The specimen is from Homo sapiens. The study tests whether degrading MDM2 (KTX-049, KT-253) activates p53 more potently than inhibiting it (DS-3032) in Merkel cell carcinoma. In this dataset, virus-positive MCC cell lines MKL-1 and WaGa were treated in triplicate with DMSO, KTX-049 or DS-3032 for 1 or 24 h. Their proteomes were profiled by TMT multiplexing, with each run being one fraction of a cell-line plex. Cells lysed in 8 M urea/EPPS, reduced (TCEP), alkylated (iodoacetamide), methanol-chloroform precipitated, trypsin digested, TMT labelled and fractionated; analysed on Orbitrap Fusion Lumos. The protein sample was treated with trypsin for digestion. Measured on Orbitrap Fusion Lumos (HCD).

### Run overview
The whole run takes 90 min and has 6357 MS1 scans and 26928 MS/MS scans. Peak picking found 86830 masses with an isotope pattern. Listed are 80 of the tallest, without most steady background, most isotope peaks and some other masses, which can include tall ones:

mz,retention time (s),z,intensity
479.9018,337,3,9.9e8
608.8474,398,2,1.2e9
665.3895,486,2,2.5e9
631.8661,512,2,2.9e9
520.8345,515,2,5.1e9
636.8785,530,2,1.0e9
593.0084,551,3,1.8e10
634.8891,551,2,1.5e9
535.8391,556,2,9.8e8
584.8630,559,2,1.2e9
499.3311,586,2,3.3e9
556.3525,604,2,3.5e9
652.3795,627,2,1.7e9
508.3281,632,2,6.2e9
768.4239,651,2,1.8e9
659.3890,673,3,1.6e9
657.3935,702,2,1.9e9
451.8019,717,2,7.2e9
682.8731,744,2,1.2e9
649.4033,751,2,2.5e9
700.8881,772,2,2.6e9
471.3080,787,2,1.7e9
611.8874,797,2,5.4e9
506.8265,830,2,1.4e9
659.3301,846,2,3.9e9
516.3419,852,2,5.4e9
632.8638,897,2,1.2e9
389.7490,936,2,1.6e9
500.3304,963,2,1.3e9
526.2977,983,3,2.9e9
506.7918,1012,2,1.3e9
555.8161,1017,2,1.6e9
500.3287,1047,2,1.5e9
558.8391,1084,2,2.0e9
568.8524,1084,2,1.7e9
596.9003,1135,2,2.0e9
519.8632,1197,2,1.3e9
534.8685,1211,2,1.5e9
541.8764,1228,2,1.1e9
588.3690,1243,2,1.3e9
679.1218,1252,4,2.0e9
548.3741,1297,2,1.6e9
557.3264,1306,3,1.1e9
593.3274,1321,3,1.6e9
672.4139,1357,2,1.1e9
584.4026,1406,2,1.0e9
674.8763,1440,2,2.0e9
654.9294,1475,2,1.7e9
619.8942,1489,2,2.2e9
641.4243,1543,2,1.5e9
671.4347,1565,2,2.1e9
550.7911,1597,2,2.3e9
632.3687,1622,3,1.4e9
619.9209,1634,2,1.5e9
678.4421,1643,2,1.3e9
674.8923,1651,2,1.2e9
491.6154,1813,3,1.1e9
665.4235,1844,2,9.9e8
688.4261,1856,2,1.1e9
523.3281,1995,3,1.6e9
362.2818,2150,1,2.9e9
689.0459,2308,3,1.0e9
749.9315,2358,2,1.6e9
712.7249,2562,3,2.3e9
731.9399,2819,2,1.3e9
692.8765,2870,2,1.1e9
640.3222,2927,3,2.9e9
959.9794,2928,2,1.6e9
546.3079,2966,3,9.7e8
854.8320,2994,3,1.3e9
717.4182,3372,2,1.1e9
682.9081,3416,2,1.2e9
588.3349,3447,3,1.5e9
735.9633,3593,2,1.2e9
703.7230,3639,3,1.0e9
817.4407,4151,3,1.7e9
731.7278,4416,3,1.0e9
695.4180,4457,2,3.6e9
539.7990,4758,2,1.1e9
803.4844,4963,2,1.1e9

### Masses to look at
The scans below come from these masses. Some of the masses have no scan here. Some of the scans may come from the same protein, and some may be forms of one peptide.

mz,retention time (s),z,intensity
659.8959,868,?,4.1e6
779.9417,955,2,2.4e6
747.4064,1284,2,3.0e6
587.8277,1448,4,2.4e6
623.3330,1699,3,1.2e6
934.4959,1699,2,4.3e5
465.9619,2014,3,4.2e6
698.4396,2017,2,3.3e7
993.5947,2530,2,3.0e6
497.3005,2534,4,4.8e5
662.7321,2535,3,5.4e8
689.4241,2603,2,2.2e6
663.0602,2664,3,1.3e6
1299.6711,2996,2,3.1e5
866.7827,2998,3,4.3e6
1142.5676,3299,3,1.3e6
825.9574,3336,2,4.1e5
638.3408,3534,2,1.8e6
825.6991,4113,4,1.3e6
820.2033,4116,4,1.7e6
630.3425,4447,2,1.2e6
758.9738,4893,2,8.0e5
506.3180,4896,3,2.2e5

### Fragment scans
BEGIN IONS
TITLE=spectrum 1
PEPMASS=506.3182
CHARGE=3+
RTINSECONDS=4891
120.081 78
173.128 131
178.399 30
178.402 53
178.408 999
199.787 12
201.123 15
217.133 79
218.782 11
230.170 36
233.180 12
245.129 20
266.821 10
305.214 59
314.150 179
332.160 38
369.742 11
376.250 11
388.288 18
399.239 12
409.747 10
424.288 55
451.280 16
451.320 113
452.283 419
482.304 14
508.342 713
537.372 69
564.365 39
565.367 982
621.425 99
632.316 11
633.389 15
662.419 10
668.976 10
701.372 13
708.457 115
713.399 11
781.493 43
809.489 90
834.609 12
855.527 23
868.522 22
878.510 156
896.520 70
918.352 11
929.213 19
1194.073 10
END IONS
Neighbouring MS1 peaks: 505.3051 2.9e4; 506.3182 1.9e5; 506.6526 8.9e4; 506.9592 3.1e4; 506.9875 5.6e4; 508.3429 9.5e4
Peak assignments: 451.320 y1; 508.342 y2; 621.425 y3; 708.457 y4; 855.527 y5; 452.283 b1; 565.367 b2; 662.419 b3; 809.489 b4; 896.520 b5; 878.510 b5-H2O; 424.288 a1; 537.372 a2; 781.493 a4; 868.522 a5; 173.128 internal-SL-CO; 201.123 internal-SL; 217.133 internal-PF-CO; 245.129 internal-PF; 314.150 internal-PFS-H2O; 332.160 internal-PFS; 120.081 imm. F; 305.214 intact tag
Candidate peptides:
#1 [+304.2071]-FLPFSLGK[+304.2071] - 0.98
Protein: X-ray repair cross-complementing protein 5 (XRCC5, P13010) (or a close relative)

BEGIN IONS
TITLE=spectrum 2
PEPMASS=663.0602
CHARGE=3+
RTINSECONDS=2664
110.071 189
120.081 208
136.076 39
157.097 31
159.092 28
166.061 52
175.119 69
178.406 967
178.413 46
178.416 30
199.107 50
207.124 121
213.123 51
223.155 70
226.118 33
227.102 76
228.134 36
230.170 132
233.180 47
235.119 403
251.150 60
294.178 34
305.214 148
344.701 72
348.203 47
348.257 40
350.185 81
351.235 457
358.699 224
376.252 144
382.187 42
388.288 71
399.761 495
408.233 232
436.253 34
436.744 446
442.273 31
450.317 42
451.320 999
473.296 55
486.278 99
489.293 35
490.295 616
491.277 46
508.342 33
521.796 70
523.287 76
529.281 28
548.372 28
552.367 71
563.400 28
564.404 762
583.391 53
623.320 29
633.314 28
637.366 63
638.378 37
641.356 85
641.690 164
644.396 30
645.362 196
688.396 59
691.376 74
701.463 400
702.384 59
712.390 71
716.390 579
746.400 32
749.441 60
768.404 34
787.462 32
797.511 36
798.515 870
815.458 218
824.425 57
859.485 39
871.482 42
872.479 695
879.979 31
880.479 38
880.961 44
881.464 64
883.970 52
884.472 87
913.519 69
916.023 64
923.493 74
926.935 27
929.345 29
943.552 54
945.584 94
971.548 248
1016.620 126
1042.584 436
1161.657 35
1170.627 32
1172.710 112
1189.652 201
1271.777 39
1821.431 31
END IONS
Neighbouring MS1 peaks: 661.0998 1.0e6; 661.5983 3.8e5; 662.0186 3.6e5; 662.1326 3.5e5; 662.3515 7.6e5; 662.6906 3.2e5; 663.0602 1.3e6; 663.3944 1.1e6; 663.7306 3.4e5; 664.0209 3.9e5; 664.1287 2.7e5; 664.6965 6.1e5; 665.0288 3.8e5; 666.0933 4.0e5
Peak assignments: 451.320 y1; 564.404 y2; 701.463 y3; 351.235 y3^2+; 798.515 y4; 399.761 y4^2+; 945.584 y5; 473.296 y5^2+; 1016.620 y6; 1172.710 y8; 1271.777 y9; 749.441 y11^2+; 376.252 b1; 490.295 b2; 716.390 b4; 815.458 b5; 872.479 b6; 971.548 b7; 1042.584 b8; 1189.652 b9; 712.390 b11^2+; 348.257 a1; 688.396 a4; 787.462 a5; 943.552 a7; 1161.657 a9; 157.097 internal-VG; 199.107 internal-PQ[+0.9840]-CO; 207.124 internal-PH-CO; 223.155 internal-HI-CO; 227.102 internal-PQ[+0.9840]; 228.134 internal-GVA; 235.119 internal-PH; 251.150 internal-HI; 348.203 internal-PHI; 382.187 internal-FPH; 110.071 imm. H; 120.081 imm. F; 305.214 intact tag
Candidate peptides:
#1 [+304.2071]-ANPQ[+0.9840]VGVAFPHIK[+304.2071] - 0.95
Protein: X-ray repair cross-complementing protein 5 (XRCC5, P13010)

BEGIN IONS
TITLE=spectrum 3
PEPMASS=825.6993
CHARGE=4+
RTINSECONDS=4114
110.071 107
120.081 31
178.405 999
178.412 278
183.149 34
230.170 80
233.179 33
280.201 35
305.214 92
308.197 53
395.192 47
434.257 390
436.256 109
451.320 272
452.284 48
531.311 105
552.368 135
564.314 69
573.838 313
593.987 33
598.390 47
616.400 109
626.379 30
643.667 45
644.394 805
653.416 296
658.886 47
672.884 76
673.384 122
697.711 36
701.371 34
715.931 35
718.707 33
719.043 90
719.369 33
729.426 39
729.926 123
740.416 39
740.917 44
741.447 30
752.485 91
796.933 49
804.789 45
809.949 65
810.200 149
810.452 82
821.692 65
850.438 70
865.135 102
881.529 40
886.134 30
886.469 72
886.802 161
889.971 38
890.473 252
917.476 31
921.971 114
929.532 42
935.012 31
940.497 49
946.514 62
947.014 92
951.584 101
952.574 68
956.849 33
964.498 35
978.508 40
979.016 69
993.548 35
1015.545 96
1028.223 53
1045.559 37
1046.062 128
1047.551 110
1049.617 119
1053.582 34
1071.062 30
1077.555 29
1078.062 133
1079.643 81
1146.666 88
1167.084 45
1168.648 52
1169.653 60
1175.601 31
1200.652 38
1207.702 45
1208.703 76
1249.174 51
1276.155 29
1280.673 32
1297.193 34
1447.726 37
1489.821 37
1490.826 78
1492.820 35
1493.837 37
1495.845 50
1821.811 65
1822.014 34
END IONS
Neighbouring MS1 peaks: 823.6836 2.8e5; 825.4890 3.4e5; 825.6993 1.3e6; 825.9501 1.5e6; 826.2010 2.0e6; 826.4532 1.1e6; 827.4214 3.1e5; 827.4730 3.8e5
Peak assignments: -
Candidate peptides: no reliable match

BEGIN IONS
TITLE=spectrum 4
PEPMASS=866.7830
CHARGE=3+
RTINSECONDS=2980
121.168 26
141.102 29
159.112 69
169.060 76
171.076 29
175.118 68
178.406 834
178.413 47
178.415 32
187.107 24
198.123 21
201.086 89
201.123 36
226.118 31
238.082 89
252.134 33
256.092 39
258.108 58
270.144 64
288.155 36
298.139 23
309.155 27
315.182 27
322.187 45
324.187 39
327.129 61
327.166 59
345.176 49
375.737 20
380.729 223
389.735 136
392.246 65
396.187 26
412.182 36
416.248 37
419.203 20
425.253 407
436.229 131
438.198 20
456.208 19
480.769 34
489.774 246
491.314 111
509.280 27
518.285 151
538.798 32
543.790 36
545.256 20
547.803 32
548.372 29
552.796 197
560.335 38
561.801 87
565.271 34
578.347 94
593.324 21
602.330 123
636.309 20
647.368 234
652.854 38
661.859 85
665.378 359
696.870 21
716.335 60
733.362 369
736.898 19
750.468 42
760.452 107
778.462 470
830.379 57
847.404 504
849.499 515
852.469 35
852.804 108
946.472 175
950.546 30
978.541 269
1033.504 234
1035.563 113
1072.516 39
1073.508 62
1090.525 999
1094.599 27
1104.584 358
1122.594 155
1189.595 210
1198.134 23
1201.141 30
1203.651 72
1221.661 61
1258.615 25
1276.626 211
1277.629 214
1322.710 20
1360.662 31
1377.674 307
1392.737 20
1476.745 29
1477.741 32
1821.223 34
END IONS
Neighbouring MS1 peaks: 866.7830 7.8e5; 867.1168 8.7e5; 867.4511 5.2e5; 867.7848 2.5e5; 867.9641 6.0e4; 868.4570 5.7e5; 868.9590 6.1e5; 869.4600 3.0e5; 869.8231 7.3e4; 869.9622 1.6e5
Peak assignments: 175.118 y1; 322.187 y2; 436.229 y3; 565.271 y4; 636.309 y5; 733.362 y6; 847.404 y7; 946.472 y8; 1033.504 y9; 1090.525 y10; 1189.595 y11; 1276.626 y12; 1377.674 y13; 1476.745 y14; 392.246 b1; 491.314 b2; 578.347 b3; 665.378 b4; 778.462 b5; 849.499 b6; 978.541 b7; 1035.563 b8; 1122.594 b9; 1221.661 b10; 1322.710 b11; 419.203 y3-NH3; 716.335 y6-NH3; 830.379 y7-NH3; 1072.516 y10-H2O; 1073.508 y10-NH3; 1258.615 y12-H2O; 560.335 b3-H2O; 647.368 b4-H2O; 760.452 b5-H2O; 1104.584 b9-H2O; 1203.651 b10-H2O; 750.468 a5; 950.546 a7; 1094.599 a9; 159.112 internal-VS-CO; 187.107 internal-VS; 201.086 internal-AE; 201.123 internal-SL; 258.108 internal-AEG; 270.144 internal-SSL-H2O; 288.155 internal-SSL; 298.139 internal-PAE; 345.176 internal-GSVT; 412.182 internal-NPAE; 1277.629 y12 M+1; 1477.741 y14 M+1
Candidate peptides:
#1 [+304.2071]-SVSSLAEGSVTSVGSVNPAENFR - 0.99
Protein: X-ray repair cross-complementing protein 5 (XRCC5, P13010)

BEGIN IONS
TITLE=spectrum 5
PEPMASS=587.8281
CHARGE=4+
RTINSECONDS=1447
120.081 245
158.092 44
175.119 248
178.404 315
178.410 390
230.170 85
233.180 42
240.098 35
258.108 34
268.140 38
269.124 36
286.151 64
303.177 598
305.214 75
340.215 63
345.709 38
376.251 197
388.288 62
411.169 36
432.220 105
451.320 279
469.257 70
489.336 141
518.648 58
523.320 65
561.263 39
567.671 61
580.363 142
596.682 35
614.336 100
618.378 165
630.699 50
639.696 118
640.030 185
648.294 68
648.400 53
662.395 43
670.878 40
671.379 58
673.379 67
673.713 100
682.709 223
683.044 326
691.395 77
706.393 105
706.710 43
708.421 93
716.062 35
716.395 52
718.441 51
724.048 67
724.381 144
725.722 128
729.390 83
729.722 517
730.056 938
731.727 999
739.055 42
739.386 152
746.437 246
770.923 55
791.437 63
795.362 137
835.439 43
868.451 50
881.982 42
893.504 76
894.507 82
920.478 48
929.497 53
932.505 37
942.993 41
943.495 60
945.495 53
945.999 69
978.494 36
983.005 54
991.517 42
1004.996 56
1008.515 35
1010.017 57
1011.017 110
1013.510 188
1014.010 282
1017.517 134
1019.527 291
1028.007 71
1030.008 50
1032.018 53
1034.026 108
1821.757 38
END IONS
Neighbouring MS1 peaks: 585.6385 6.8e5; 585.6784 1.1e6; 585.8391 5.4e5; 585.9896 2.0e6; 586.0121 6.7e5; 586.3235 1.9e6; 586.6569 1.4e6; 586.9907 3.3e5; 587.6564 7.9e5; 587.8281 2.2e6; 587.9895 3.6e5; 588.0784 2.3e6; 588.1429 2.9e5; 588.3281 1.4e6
Peak assignments: 175.119 y1; 303.177 y2; 432.220 y3; 561.263 y4; 648.294 y5; 795.362 y6; 614.336 y7^2+; 670.878 y8^2+; 706.393 y9^2+; 770.923 y10^2+; 835.439 y11^2+; 376.251 b1; 523.320 b2; 340.215 b3^2+; 469.257 b5^2+; 518.648 b8^3+; 567.671 b9^3+; 596.682 b10^3+; 639.696 b11^3+; 682.709 b12^3+; 158.092 y1-NH3; 286.151 y2-NH3; 662.395 b3-NH3; 791.437 b4-NH3; 920.478 b5-NH3; 991.517 b6-NH3; 120.081 imm. F; 305.214 intact tag; 640.030 b11^3+ M+1; 671.379 y8^2+ M+1; 683.044 b12^3+ M+1
Candidate peptides:
#1 [+304.2071]-AFREEAIK[+304.2071]FSEEQR - 0.99
Protein: X-ray repair cross-complementing protein 5 (XRCC5, P13010)

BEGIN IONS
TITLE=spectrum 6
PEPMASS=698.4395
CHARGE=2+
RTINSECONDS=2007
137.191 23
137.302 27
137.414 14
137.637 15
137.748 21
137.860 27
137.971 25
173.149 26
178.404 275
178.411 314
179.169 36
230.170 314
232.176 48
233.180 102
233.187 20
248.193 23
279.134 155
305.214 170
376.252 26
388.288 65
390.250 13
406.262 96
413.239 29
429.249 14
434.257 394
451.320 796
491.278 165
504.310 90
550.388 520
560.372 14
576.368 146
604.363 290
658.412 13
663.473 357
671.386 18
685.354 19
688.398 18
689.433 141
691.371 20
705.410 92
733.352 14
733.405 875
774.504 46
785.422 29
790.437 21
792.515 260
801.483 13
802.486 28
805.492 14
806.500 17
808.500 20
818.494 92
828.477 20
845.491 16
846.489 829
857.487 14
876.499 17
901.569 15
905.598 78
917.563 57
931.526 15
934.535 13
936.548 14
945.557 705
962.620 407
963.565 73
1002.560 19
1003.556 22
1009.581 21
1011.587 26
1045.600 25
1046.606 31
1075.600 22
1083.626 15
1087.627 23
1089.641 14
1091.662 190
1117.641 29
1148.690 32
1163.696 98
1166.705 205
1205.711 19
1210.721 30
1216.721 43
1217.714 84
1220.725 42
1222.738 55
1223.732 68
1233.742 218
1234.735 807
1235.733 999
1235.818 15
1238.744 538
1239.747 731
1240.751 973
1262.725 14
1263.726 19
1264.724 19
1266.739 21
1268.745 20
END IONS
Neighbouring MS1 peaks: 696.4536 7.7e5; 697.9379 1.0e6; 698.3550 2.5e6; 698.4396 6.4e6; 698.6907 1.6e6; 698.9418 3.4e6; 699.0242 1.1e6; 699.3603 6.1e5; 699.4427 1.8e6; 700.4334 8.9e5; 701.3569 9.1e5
Peak assignments: 451.320 y1; 550.388 y2; 663.473 y3; 792.515 y4; 905.598 y5; 962.620 y6; 434.257 b1; 491.278 b2; 604.363 b3; 733.405 b4; 846.489 b5; 945.557 b6; 774.504 y4-H2O; 828.477 b5-H2O; 406.262 a1; 576.368 a3; 705.410 a4; 818.494 a5; 917.563 a6; 689.433 parent-H2O^2+; 413.239 internal-GLEI; 305.214 intact tag
Candidate peptides:
#1 [+304.2071]-EGLEIVK[+304.2071] - 0.99
Protein: X-ray repair cross-complementing protein 5 (XRCC5, P13010)

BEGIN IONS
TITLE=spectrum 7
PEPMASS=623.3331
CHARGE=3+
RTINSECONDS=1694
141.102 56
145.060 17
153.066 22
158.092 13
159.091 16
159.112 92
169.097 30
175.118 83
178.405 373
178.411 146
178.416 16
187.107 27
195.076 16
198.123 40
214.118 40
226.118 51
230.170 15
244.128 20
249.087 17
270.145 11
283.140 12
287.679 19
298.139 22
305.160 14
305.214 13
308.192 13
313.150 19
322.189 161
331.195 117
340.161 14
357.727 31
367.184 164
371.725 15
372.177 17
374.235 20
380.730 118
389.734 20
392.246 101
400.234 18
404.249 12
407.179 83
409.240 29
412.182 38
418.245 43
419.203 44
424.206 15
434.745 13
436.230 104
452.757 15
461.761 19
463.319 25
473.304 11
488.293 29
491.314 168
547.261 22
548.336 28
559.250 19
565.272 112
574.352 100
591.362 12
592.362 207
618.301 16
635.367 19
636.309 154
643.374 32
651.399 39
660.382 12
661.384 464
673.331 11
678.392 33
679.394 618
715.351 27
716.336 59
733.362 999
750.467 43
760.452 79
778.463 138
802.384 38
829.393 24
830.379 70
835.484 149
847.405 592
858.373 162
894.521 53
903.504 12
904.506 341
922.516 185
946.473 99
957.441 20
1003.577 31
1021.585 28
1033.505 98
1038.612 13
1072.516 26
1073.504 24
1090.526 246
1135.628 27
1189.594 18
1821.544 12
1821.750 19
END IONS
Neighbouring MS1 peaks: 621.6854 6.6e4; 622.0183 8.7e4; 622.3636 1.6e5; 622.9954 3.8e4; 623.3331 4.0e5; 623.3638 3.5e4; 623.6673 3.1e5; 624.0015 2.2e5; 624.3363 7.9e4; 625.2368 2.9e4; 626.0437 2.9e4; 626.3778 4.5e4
Relative to scan 4, this peptide measures about 730.35 Da lighter. Shared peaks include scan 4's y4, y5, y6, y7, y8, y9, y10 and y11. Shifted by that mass: that scan's b11 to 592.362 (b3 here).
Peak assignments: 175.118 y1; 322.189 y2; 436.230 y3; 565.272 y4; 283.140 y4^2+; 636.309 y5; 733.362 y6; 367.184 y6^2+; 847.405 y7; 424.206 y7^2+; 946.473 y8; 1033.505 y9; 1090.526 y10; 1189.594 y11; 392.246 b1; 491.314 b2; 592.362 b3; 679.394 b4; 778.463 b5; 835.484 b6; 922.516 b7; 1021.585 b8; 1135.628 b9; 158.092 y1-NH3; 305.160 y2-NH3; 419.203 y3-NH3; 547.261 y4-H2O; 618.301 y5-H2O; 715.351 y6-H2O; 716.336 y6-NH3; 829.393 y7-H2O; 830.379 y7-NH3; 1072.516 y10-H2O; 1073.504 y10-NH3; 473.304 b2-H2O; 574.352 b3-H2O; 661.384 b4-H2O; 760.452 b5-H2O; 904.506 b7-H2O; 1003.577 b8-H2O; 463.319 a2; 651.399 a4; 750.467 a5; 894.521 a7; 141.102 internal-PA-CO; 145.060 internal-GS; 159.112 internal-SV-CO; 169.097 internal-PA; 187.107 internal-SV; 214.118 internal-VN; 226.118 internal-SVG-H2O; 244.128 internal-SVG; 298.139 internal-PAE; 412.182 internal-NPAE; 559.250 internal-PAENF; 305.214 intact tag
Candidate peptides:
#1 [+304.2071]-SVTSVGSVNPAENFR - 0.99
Protein: X-ray repair cross-complementing protein 5 (XRCC5, P13010)

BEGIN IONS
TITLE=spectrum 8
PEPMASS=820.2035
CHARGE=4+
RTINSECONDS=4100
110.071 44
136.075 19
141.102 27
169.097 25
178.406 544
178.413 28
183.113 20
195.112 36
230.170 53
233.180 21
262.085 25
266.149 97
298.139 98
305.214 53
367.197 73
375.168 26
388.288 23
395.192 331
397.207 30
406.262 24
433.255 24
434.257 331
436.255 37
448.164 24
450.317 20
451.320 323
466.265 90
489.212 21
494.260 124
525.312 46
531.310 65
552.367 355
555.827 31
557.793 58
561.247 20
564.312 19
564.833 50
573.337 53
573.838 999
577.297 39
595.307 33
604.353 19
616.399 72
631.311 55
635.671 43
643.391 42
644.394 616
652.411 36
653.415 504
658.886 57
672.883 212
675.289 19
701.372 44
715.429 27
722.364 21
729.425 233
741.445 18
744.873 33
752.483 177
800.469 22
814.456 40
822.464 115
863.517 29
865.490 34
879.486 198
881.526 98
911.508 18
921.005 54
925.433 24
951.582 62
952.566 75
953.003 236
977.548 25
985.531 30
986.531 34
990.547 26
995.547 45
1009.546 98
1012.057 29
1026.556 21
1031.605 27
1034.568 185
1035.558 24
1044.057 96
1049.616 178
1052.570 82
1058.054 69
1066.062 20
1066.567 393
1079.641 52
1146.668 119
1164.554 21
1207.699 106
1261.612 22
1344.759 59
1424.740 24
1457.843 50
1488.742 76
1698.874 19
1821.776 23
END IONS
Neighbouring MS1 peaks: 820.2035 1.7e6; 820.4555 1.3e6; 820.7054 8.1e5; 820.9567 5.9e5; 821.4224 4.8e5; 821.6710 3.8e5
Peak assignments: 451.320 y1; 552.367 y2; 653.415 y3; 752.483 y4; 881.526 y5; 952.566 y6; 1049.616 y7; 525.312 y7^2+; 1146.668 y8; 573.838 y8^2+; 434.257 b1; 531.310 b2; 644.394 b3; 741.445 b4; 951.582 b6; 1079.641 b7; 1207.699 b8; 1344.759 b9; 672.883 b9^2+; 1457.843 b10; 729.425 b10^2+; 822.464 b11^2+; 879.486 b12^2+; 953.003 b13^2+; 1009.546 b14^2+; 1066.567 b15^2+; 863.517 y5-H2O; 1031.605 y7-H2O; 564.833 y8-H2O^2+; 1058.054 b15-NH3^2+; 406.262 a1; 616.399 a3; 141.102 internal-PA-CO; 169.097 internal-PA; 195.112 internal-PP; 262.085 internal-NM[+15.9949]; 266.149 internal-PPA; 298.139 internal-PAE; 375.168 internal-NM[+15.9949]L; 395.192 internal-PPAE; 397.207 internal-PAEV; 436.255 internal-PPIQ; 448.164 internal-WNM[+15.9949]; 489.212 internal-NM[+15.9949]LN; 494.260 internal-PPAEV; 561.247 internal-IWNM[+15.9949]; 564.312 internal-PPIQQ; 595.307 internal-PPAEVT; 701.372 internal-PPIQQH; 110.071 imm. H; 305.214 intact tag
Candidate peptides:
#1 [+304.2071]-EPLPPIQQHIWNM[+15.9949]LNPPAEVTTK[+304.2071] - 0.99
Protein: X-ray repair cross-complementing protein 5 (XRCC5, P13010)

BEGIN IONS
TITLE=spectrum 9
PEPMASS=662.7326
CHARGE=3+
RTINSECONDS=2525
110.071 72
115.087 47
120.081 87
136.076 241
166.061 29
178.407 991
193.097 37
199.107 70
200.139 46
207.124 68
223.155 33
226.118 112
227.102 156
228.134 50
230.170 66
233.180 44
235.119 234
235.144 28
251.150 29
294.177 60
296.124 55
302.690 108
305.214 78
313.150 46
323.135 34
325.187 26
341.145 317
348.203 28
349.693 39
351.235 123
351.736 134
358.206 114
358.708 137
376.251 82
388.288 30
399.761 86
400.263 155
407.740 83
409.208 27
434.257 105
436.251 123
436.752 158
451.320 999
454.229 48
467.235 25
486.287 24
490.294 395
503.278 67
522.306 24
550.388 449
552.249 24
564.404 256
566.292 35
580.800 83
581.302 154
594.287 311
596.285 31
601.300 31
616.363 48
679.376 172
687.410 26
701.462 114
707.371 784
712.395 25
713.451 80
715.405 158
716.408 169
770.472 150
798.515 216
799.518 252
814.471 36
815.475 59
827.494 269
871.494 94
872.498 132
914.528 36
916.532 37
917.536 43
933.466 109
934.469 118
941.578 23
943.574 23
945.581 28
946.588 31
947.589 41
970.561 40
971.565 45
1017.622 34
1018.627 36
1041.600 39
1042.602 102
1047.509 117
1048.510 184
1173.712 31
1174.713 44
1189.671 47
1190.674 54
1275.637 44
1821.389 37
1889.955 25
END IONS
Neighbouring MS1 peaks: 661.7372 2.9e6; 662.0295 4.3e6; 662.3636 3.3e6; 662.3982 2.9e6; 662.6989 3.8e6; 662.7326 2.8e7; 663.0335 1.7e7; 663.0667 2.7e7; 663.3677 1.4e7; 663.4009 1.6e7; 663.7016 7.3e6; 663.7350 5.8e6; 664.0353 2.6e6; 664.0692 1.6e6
Against scan 2, this peptide measures about 0.98 Da lighter. The peaks in common include that scan's b2, y1, y2, y3, y3^2+, y4, y4^2+ and y5. Shifted by that mass: scan 2's b4 to 715.405, b5 to 814.471, b6 to 871.494, b7 to 970.561, b8 to 1041.600.
Peak assignments: 451.320 y1; 564.404 y2; 701.462 y3; 351.235 y3^2+; 798.515 y4; 399.761 y4^2+; 945.581 y5; 376.251 b1; 490.294 b2; 715.405 b4; 814.471 b5; 871.494 b6; 970.561 b7; 1041.600 b8; 687.410 a4; 228.134 internal-GVA; 325.187 internal-PQV; 348.203 internal-PHI; 110.071 imm. H; 120.081 imm. F; 305.214 intact tag; 946.588 y5 M+1; 971.565 b7 M+1
Candidate peptides:
#1 [+304.2071]-ANPQVGVAFPHIK[+304.2071] - 0.99
Protein: X-ray repair cross-complementing protein 5 (XRCC5, P13010)

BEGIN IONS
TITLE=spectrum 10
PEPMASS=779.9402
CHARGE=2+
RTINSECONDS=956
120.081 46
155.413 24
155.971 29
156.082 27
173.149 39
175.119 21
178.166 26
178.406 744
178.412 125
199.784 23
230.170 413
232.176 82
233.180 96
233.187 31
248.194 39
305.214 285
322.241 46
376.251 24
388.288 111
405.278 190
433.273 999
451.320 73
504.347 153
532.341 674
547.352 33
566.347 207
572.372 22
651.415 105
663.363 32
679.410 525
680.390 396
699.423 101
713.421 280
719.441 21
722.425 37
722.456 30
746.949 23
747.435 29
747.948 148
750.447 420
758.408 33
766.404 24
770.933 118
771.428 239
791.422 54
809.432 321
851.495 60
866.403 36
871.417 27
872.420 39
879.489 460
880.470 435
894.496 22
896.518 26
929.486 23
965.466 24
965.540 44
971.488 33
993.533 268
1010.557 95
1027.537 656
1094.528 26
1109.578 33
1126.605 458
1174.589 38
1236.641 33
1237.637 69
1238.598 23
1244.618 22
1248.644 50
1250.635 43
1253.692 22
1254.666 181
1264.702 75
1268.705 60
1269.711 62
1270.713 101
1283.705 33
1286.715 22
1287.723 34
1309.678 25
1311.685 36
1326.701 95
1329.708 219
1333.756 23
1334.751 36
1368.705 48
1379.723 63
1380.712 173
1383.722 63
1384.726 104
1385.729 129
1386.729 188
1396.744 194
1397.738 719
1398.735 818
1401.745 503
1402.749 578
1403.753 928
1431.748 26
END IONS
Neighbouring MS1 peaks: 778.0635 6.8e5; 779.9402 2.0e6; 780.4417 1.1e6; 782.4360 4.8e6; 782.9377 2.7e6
Peak assignments: 566.347 y2; 680.390 y3; 809.432 y4; 880.470 y5; 1027.537 y6; 1126.605 y7; 433.273 b1; 532.341 b2; 679.410 b3; 750.447 b4; 879.489 b5; 993.533 b6; 713.421 b7^2+; 663.363 y3-NH3; 791.422 y4-H2O; 1109.578 y7-NH3; 405.278 a1; 504.347 a2; 651.415 a3; 722.456 a4; 851.495 a5; 965.540 a6; 770.933 parent-H2O^2+; 771.428 parent-NH3^2+; 547.352 internal-NK[+304.2071]; 747.435 internal-AENK[+304.2071]; 120.081 imm. F; 305.214 intact tag
Candidate peptides:
#1 [+304.2071]-QVFAENK[+304.2071]D - 0.99
Protein: X-ray repair cross-complementing protein 5 (XRCC5, P13010)

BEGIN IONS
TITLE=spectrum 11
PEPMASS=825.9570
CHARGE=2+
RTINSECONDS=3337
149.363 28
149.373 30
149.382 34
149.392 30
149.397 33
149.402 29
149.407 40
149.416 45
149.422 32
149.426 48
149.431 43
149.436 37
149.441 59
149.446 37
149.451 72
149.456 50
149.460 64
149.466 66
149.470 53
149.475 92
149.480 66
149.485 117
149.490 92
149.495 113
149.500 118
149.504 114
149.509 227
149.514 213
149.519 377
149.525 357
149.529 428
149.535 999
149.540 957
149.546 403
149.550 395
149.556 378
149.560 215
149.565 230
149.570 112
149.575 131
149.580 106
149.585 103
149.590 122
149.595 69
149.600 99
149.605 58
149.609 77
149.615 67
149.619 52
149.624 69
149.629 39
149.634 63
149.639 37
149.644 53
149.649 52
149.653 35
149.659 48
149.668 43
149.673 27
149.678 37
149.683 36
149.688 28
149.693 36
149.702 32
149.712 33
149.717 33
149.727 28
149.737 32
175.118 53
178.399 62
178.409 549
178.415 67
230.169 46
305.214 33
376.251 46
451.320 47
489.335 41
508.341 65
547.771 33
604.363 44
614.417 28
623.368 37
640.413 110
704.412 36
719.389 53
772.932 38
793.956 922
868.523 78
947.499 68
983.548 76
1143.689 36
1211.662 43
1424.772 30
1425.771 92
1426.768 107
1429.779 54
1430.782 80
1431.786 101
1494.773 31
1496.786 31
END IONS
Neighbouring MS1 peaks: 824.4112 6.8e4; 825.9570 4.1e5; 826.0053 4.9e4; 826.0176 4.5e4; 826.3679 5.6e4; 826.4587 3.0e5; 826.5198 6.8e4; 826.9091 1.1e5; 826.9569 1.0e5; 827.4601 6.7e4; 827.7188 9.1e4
Peak assignments: -
Candidate peptides: no peptide assigned

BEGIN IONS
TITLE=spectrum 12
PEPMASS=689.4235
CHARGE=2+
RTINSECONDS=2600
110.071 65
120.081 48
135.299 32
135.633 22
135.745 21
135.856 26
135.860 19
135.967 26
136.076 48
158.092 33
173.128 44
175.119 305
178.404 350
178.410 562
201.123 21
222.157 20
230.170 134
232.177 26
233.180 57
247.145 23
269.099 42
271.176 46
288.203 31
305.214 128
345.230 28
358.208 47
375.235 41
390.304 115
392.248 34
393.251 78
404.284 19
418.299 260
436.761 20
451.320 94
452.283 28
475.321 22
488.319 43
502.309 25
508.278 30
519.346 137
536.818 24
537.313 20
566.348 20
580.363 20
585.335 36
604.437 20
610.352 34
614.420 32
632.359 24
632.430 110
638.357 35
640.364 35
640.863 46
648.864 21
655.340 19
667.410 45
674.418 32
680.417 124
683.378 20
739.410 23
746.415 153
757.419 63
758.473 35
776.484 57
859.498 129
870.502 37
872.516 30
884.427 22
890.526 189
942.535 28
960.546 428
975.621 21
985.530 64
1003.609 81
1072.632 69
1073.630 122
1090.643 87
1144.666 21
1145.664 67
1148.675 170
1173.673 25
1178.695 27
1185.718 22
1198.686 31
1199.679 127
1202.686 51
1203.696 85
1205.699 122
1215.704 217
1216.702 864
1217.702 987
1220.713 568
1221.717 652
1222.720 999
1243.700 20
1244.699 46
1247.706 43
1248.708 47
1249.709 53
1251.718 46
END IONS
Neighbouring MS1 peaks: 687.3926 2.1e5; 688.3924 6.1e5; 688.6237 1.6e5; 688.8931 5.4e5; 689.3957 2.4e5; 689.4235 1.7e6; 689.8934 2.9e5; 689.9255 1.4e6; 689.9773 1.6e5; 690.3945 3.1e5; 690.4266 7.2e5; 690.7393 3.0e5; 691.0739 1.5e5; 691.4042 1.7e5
Peak assignments: 175.119 y1; 288.203 y2; 375.235 y3; 488.319 y4; 746.415 y7; 859.498 y8; 960.546 y9; 418.299 b1; 519.346 b2; 632.430 b3; 776.484 b5; 890.526 b6; 1003.609 b7; 1090.643 b8; 158.092 y1-NH3; 271.176 y2-NH3; 358.208 y3-NH3; 585.335 y5-NH3; 942.535 y9-H2O; 614.420 b3-H2O; 758.473 b5-H2O; 872.516 b6-H2O; 1072.632 b8-H2O; 1185.718 b9-H2O; 390.304 a1; 604.437 a3; 975.621 a7; 680.417 parent-H2O^2+; 305.214 intact tag
Candidate peptides:
#1 [+304.2071]-LTIGSNLSIR - 0.99
Protein: X-ray repair cross-complementing protein 5 (XRCC5, P13010)

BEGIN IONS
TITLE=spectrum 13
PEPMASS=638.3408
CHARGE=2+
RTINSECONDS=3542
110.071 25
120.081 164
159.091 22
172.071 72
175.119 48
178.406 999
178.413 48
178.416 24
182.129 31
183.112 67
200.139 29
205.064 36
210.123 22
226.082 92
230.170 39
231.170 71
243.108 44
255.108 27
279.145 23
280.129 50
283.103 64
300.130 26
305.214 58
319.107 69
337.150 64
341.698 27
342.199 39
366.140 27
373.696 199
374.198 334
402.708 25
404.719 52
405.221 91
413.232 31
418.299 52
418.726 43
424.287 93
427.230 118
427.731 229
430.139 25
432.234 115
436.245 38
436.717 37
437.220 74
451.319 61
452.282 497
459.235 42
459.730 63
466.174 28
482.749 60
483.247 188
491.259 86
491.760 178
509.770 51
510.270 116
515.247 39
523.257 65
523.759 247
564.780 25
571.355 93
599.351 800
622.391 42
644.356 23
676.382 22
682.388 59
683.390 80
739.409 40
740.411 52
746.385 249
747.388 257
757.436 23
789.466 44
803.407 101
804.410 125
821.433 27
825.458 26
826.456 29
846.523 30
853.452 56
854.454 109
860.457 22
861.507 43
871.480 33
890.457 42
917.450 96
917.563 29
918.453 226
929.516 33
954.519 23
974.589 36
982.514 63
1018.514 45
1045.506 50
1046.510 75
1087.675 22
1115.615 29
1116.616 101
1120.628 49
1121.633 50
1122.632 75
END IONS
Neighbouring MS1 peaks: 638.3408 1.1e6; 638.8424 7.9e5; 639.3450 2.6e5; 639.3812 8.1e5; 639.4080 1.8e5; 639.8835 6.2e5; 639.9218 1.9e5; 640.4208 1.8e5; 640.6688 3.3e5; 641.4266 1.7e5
Peak assignments: 231.170 y2; 452.282 b1; 599.351 b2; 746.385 b3; 803.407 b4; 917.450 b5; 1045.506 b6; 342.199 y3-NH3; 682.388 b3-CH4SO; 739.409 b4-CH4SO; 853.452 b5-CH4SO; 424.287 a1; 571.355 a2; 300.130 internal-GNQ; 319.107 internal-M[+15.9949]GN; 466.174 internal-FM[+15.9949]GN; 120.081 imm. F; 305.214 intact tag
Candidate peptides:
#1 [+304.2071]-FFM[+15.9949]GNQVL - 0.99
Protein: X-ray repair cross-complementing protein 5 (XRCC5, P13010)

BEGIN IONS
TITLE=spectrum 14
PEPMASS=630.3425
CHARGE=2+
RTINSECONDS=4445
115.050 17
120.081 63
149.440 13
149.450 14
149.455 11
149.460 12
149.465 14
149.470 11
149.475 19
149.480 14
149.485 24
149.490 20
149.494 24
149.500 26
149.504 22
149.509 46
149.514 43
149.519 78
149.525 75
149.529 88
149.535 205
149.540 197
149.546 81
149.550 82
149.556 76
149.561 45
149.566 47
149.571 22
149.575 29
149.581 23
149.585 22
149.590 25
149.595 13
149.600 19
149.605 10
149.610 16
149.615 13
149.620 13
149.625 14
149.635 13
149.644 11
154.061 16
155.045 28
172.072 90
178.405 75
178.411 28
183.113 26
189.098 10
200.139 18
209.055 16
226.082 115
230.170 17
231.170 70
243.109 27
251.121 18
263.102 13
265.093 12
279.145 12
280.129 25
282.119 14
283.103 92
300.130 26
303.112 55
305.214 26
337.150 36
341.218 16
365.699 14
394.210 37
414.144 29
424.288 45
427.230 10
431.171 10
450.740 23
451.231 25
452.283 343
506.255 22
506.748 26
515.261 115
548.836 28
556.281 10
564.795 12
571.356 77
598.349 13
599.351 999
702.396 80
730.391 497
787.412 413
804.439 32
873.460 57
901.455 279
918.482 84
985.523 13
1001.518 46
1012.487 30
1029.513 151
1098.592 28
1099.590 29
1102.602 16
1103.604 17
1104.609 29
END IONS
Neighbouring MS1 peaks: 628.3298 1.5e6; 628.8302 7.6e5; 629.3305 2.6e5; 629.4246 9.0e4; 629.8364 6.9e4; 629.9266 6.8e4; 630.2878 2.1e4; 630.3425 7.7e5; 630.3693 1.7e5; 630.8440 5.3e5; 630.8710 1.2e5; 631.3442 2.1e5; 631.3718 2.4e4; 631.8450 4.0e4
Against scan 13, this peptide measures about 16.00 Da lighter. The peaks in common include that scan's b1, b2 and y2. Moved by the same mass: scan 13's b3 to 730.391, b4 to 787.412, b5 to 901.455, b6 to 1029.513.
Peak assignments: 231.170 y2; 452.283 b1; 599.351 b2; 730.391 b3; 787.412 b4; 901.455 b5; 1029.513 b6; 341.218 y3-H2O; 1012.487 b6-NH3; 424.288 a1; 571.356 a2; 702.396 a3; 873.460 a5; 1001.518 a6; 172.072 internal-GN; 243.109 internal-NQ; 300.130 internal-GNQ; 303.112 internal-MGN; 431.171 internal-MGNQ; 120.081 imm. F; 305.214 intact tag
Candidate peptides:
#1 [+304.2071]-FFMGNQVL - 0.99
Protein: X-ray repair cross-complementing protein 5 (XRCC5, P13010)

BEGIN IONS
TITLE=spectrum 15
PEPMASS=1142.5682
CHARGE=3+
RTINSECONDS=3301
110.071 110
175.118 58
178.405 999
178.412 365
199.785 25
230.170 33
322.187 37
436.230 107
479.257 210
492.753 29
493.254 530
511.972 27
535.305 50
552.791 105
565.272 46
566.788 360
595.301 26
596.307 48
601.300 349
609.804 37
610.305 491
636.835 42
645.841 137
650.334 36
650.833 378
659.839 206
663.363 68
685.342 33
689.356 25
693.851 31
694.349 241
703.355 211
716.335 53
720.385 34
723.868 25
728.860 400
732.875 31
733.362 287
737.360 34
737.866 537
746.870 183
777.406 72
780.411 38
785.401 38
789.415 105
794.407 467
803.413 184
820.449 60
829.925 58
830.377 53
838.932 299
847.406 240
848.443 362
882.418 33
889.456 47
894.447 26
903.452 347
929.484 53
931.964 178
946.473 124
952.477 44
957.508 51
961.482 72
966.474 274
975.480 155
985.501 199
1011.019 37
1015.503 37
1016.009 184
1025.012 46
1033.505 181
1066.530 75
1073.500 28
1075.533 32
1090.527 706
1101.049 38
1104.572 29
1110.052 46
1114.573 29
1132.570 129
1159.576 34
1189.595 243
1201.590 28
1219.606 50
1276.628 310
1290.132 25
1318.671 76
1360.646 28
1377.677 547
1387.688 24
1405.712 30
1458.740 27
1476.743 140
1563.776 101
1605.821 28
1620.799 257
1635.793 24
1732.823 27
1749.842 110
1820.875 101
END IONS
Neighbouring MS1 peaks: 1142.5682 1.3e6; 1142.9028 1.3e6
Relative to scan 4, the neutral mass is about 827.36 Da heavier. Recurring here: that scan's y7, y8, y9, y10, y11, y12, y13 and y14. Shifted by that mass: that scan's b1 to 1219.606 (b9 here), b2 to 1318.671 (b10 here), b3 to 1405.712 (b11 here), b5 to 1605.821 (b13 here).
Peak assignments: 175.118 y1; 322.187 y2; 436.230 y3; 565.272 y4; 733.362 y6; 847.406 y7; 946.473 y8; 1033.505 y9; 1090.527 y10; 1189.595 y11; 595.301 y11^2+; 1276.628 y12; 1377.677 y13; 1476.743 y14; 1563.776 y15; 1620.799 y16; 1749.842 y17; 1820.875 y18; 535.305 b2; 663.363 b3; 720.385 b4; 777.406 b5; 848.443 b6; 985.501 b7; 493.254 b7^2+; 1132.570 b8; 566.788 b8^2+; 1219.606 b9; 610.305 b9^2+; 1318.671 b10; 659.839 b10^2+; 1405.712 b11; 703.355 b11^2+; 746.870 b12^2+; 1605.821 b13; 803.413 b13^2+; 838.932 b14^2+; 903.452 b15^2+; 931.964 b16^2+; 975.480 b17^2+; 1025.012 b18^2+; 1075.533 b19^2+; 716.335 y6-NH3; 830.377 y7-NH3; 1015.503 y9-H2O; 1073.500 y10-NH3; 1360.646 y13-NH3; 1458.740 y14-H2O; 1732.823 y17-NH3; 1201.590 b9-H2O; 601.300 b9-H2O^2+; 650.833 b10-H2O^2+; 1387.688 b11-H2O; 694.349 b11-H2O^2+; 737.866 b12-H2O^2+; 794.407 b13-H2O^2+; 829.925 b14-H2O^2+; 894.447 b15-H2O^2+; 966.474 b17-H2O^2+; 1016.009 b18-H2O^2+; 1066.530 b19-H2O^2+; 1110.052 b20-H2O^2+; 1159.576 b21-H2O^2+; 820.449 a6; 957.508 a7; 1104.572 a8; 110.071 imm. H
Candidate peptides:
#1 [+304.2071]-TEQGGAHFSVSSLAEGSVTSVGSVNPAENFR - 0.99
Protein: X-ray repair cross-complementing protein 5 (XRCC5, P13010)

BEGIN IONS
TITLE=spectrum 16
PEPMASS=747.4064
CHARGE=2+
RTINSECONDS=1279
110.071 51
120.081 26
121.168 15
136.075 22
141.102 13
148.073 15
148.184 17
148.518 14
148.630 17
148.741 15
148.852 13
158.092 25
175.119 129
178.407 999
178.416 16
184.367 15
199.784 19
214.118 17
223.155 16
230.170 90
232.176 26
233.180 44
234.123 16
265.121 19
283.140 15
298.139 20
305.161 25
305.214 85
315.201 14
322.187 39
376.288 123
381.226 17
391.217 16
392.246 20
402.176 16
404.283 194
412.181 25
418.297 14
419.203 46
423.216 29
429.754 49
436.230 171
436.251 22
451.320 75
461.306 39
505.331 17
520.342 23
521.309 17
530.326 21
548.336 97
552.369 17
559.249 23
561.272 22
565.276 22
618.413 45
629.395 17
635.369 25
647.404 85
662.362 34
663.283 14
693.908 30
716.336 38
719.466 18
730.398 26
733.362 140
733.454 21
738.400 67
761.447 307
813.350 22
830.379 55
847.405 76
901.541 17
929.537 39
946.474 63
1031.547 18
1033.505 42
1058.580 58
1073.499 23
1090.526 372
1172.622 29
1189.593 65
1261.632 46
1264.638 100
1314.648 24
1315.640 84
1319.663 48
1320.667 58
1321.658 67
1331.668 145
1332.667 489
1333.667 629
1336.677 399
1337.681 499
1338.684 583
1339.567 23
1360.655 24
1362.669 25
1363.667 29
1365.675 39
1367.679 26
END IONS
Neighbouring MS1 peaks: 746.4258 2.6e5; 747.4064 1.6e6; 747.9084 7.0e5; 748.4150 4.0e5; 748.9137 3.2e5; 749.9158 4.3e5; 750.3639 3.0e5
Compared with scan 7, the neutral mass is about 374.18 Da lighter. Shared peaks include scan 7's y2, y3, y4, y6, y7, y8, y9 and y10. Shifted by that mass: scan 7's b5 to 404.283 (b1 here), b6 to 461.306 (b2 here), b7 to 548.336 (b3 here), b8 to 647.404 (b4 here), b9 to 761.447 (b5 here).
Peak assignments: 175.119 y1; 322.187 y2; 436.230 y3; 565.276 y4; 733.362 y6; 847.405 y7; 946.474 y8; 1033.505 y9; 1090.526 y10; 404.283 b1; 461.306 b2; 548.336 b3; 647.404 b4; 761.447 b5; 929.537 b7; 1058.580 b8; 1172.622 b9; 158.092 y1-NH3; 305.161 y2-NH3; 419.203 y3-NH3; 716.336 y6-NH3; 830.379 y7-NH3; 1073.499 y10-NH3; 530.326 b3-H2O; 629.395 b4-H2O; 376.288 a1; 520.342 a3; 733.454 a5; 901.541 a7; 738.400 parent-H2O^2+; 283.140 internal-NPA; 298.139 internal-PAE; 412.181 internal-NPAE; 559.249 internal-PAENF; 120.081 imm. F; 305.214 intact tag
Candidate peptides:
#1 [+304.2071]-VGSVNPAENFR - 0.99
Protein: X-ray repair cross-complementing protein 5 (XRCC5, P13010)

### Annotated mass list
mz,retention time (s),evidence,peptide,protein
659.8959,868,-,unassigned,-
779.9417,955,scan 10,[+304.2071]-QVFAENK[+304.2071]D,XRCC5
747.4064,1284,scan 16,[+304.2071]-VGSVNPAENFR,XRCC5
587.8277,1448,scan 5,[+304.2071]-AFREEAIK[+304.2071]FSEEQR,XRCC5
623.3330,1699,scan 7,[+304.2071]-SVTSVGSVNPAENFR,XRCC5
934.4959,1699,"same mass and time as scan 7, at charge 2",[+304.2071]-SVTSVGSVNPAENFR,XRCC5
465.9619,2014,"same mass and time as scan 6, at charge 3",[+304.2071]-EGLEIVK[+304.2071],XRCC5
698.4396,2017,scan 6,[+304.2071]-EGLEIVK[+304.2071],XRCC5
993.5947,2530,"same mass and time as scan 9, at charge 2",[+304.2071]-ANPQVGVAFPHIK[+304.2071],XRCC5
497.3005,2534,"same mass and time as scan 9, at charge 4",[+304.2071]-ANPQVGVAFPHIK[+304.2071],XRCC5
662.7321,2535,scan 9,[+304.2071]-ANPQVGVAFPHIK[+304.2071],XRCC5
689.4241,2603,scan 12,[+304.2071]-LTIGSNLSIR,XRCC5
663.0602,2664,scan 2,[+304.2071]-ANPQ[+0.9840]VGVAFPHIK[+304.2071],XRCC5
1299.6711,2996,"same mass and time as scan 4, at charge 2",[+304.2071]-SVSSLAEGSVTSVGSVNPAENFR,XRCC5
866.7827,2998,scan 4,[+304.2071]-SVSSLAEGSVTSVGSVNPAENFR,XRCC5
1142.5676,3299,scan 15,[+304.2071]-TEQGGAHFSVSSLAEGSVTSVGSVNPAENFR,XRCC5
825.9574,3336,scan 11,unassigned,-
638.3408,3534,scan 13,[+304.2071]-FFM[+15.9949]GNQVL,XRCC5
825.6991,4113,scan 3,unassigned,-
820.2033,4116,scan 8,[+304.2071]-EPLPPIQQHIWNM[+15.9949]LNPPAEVTTK[+304.2071],XRCC5
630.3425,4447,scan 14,[+304.2071]-FFMGNQVL,XRCC5
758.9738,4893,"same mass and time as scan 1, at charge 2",[+304.2071]-FLPFSLGK[+304.2071],XRCC5 (or a close relative)
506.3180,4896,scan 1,[+304.2071]-FLPFSLGK[+304.2071],XRCC5 (or a close relative)

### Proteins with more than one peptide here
- Scans 1, 2, 4, 5, 6, 7, 8, 9, 10, 12, 13, 14, 15 and 16: 12 peptides of X-ray repair cross-complementing protein 5 (XRCC5, P13010). These scans cover residues 45-52, 164-171, 203-209, 251-260, 355-362, 401-413, 503-525, 569-599 and 641-654 of its 732 residues. 1 of the peptides could also come from a close relative.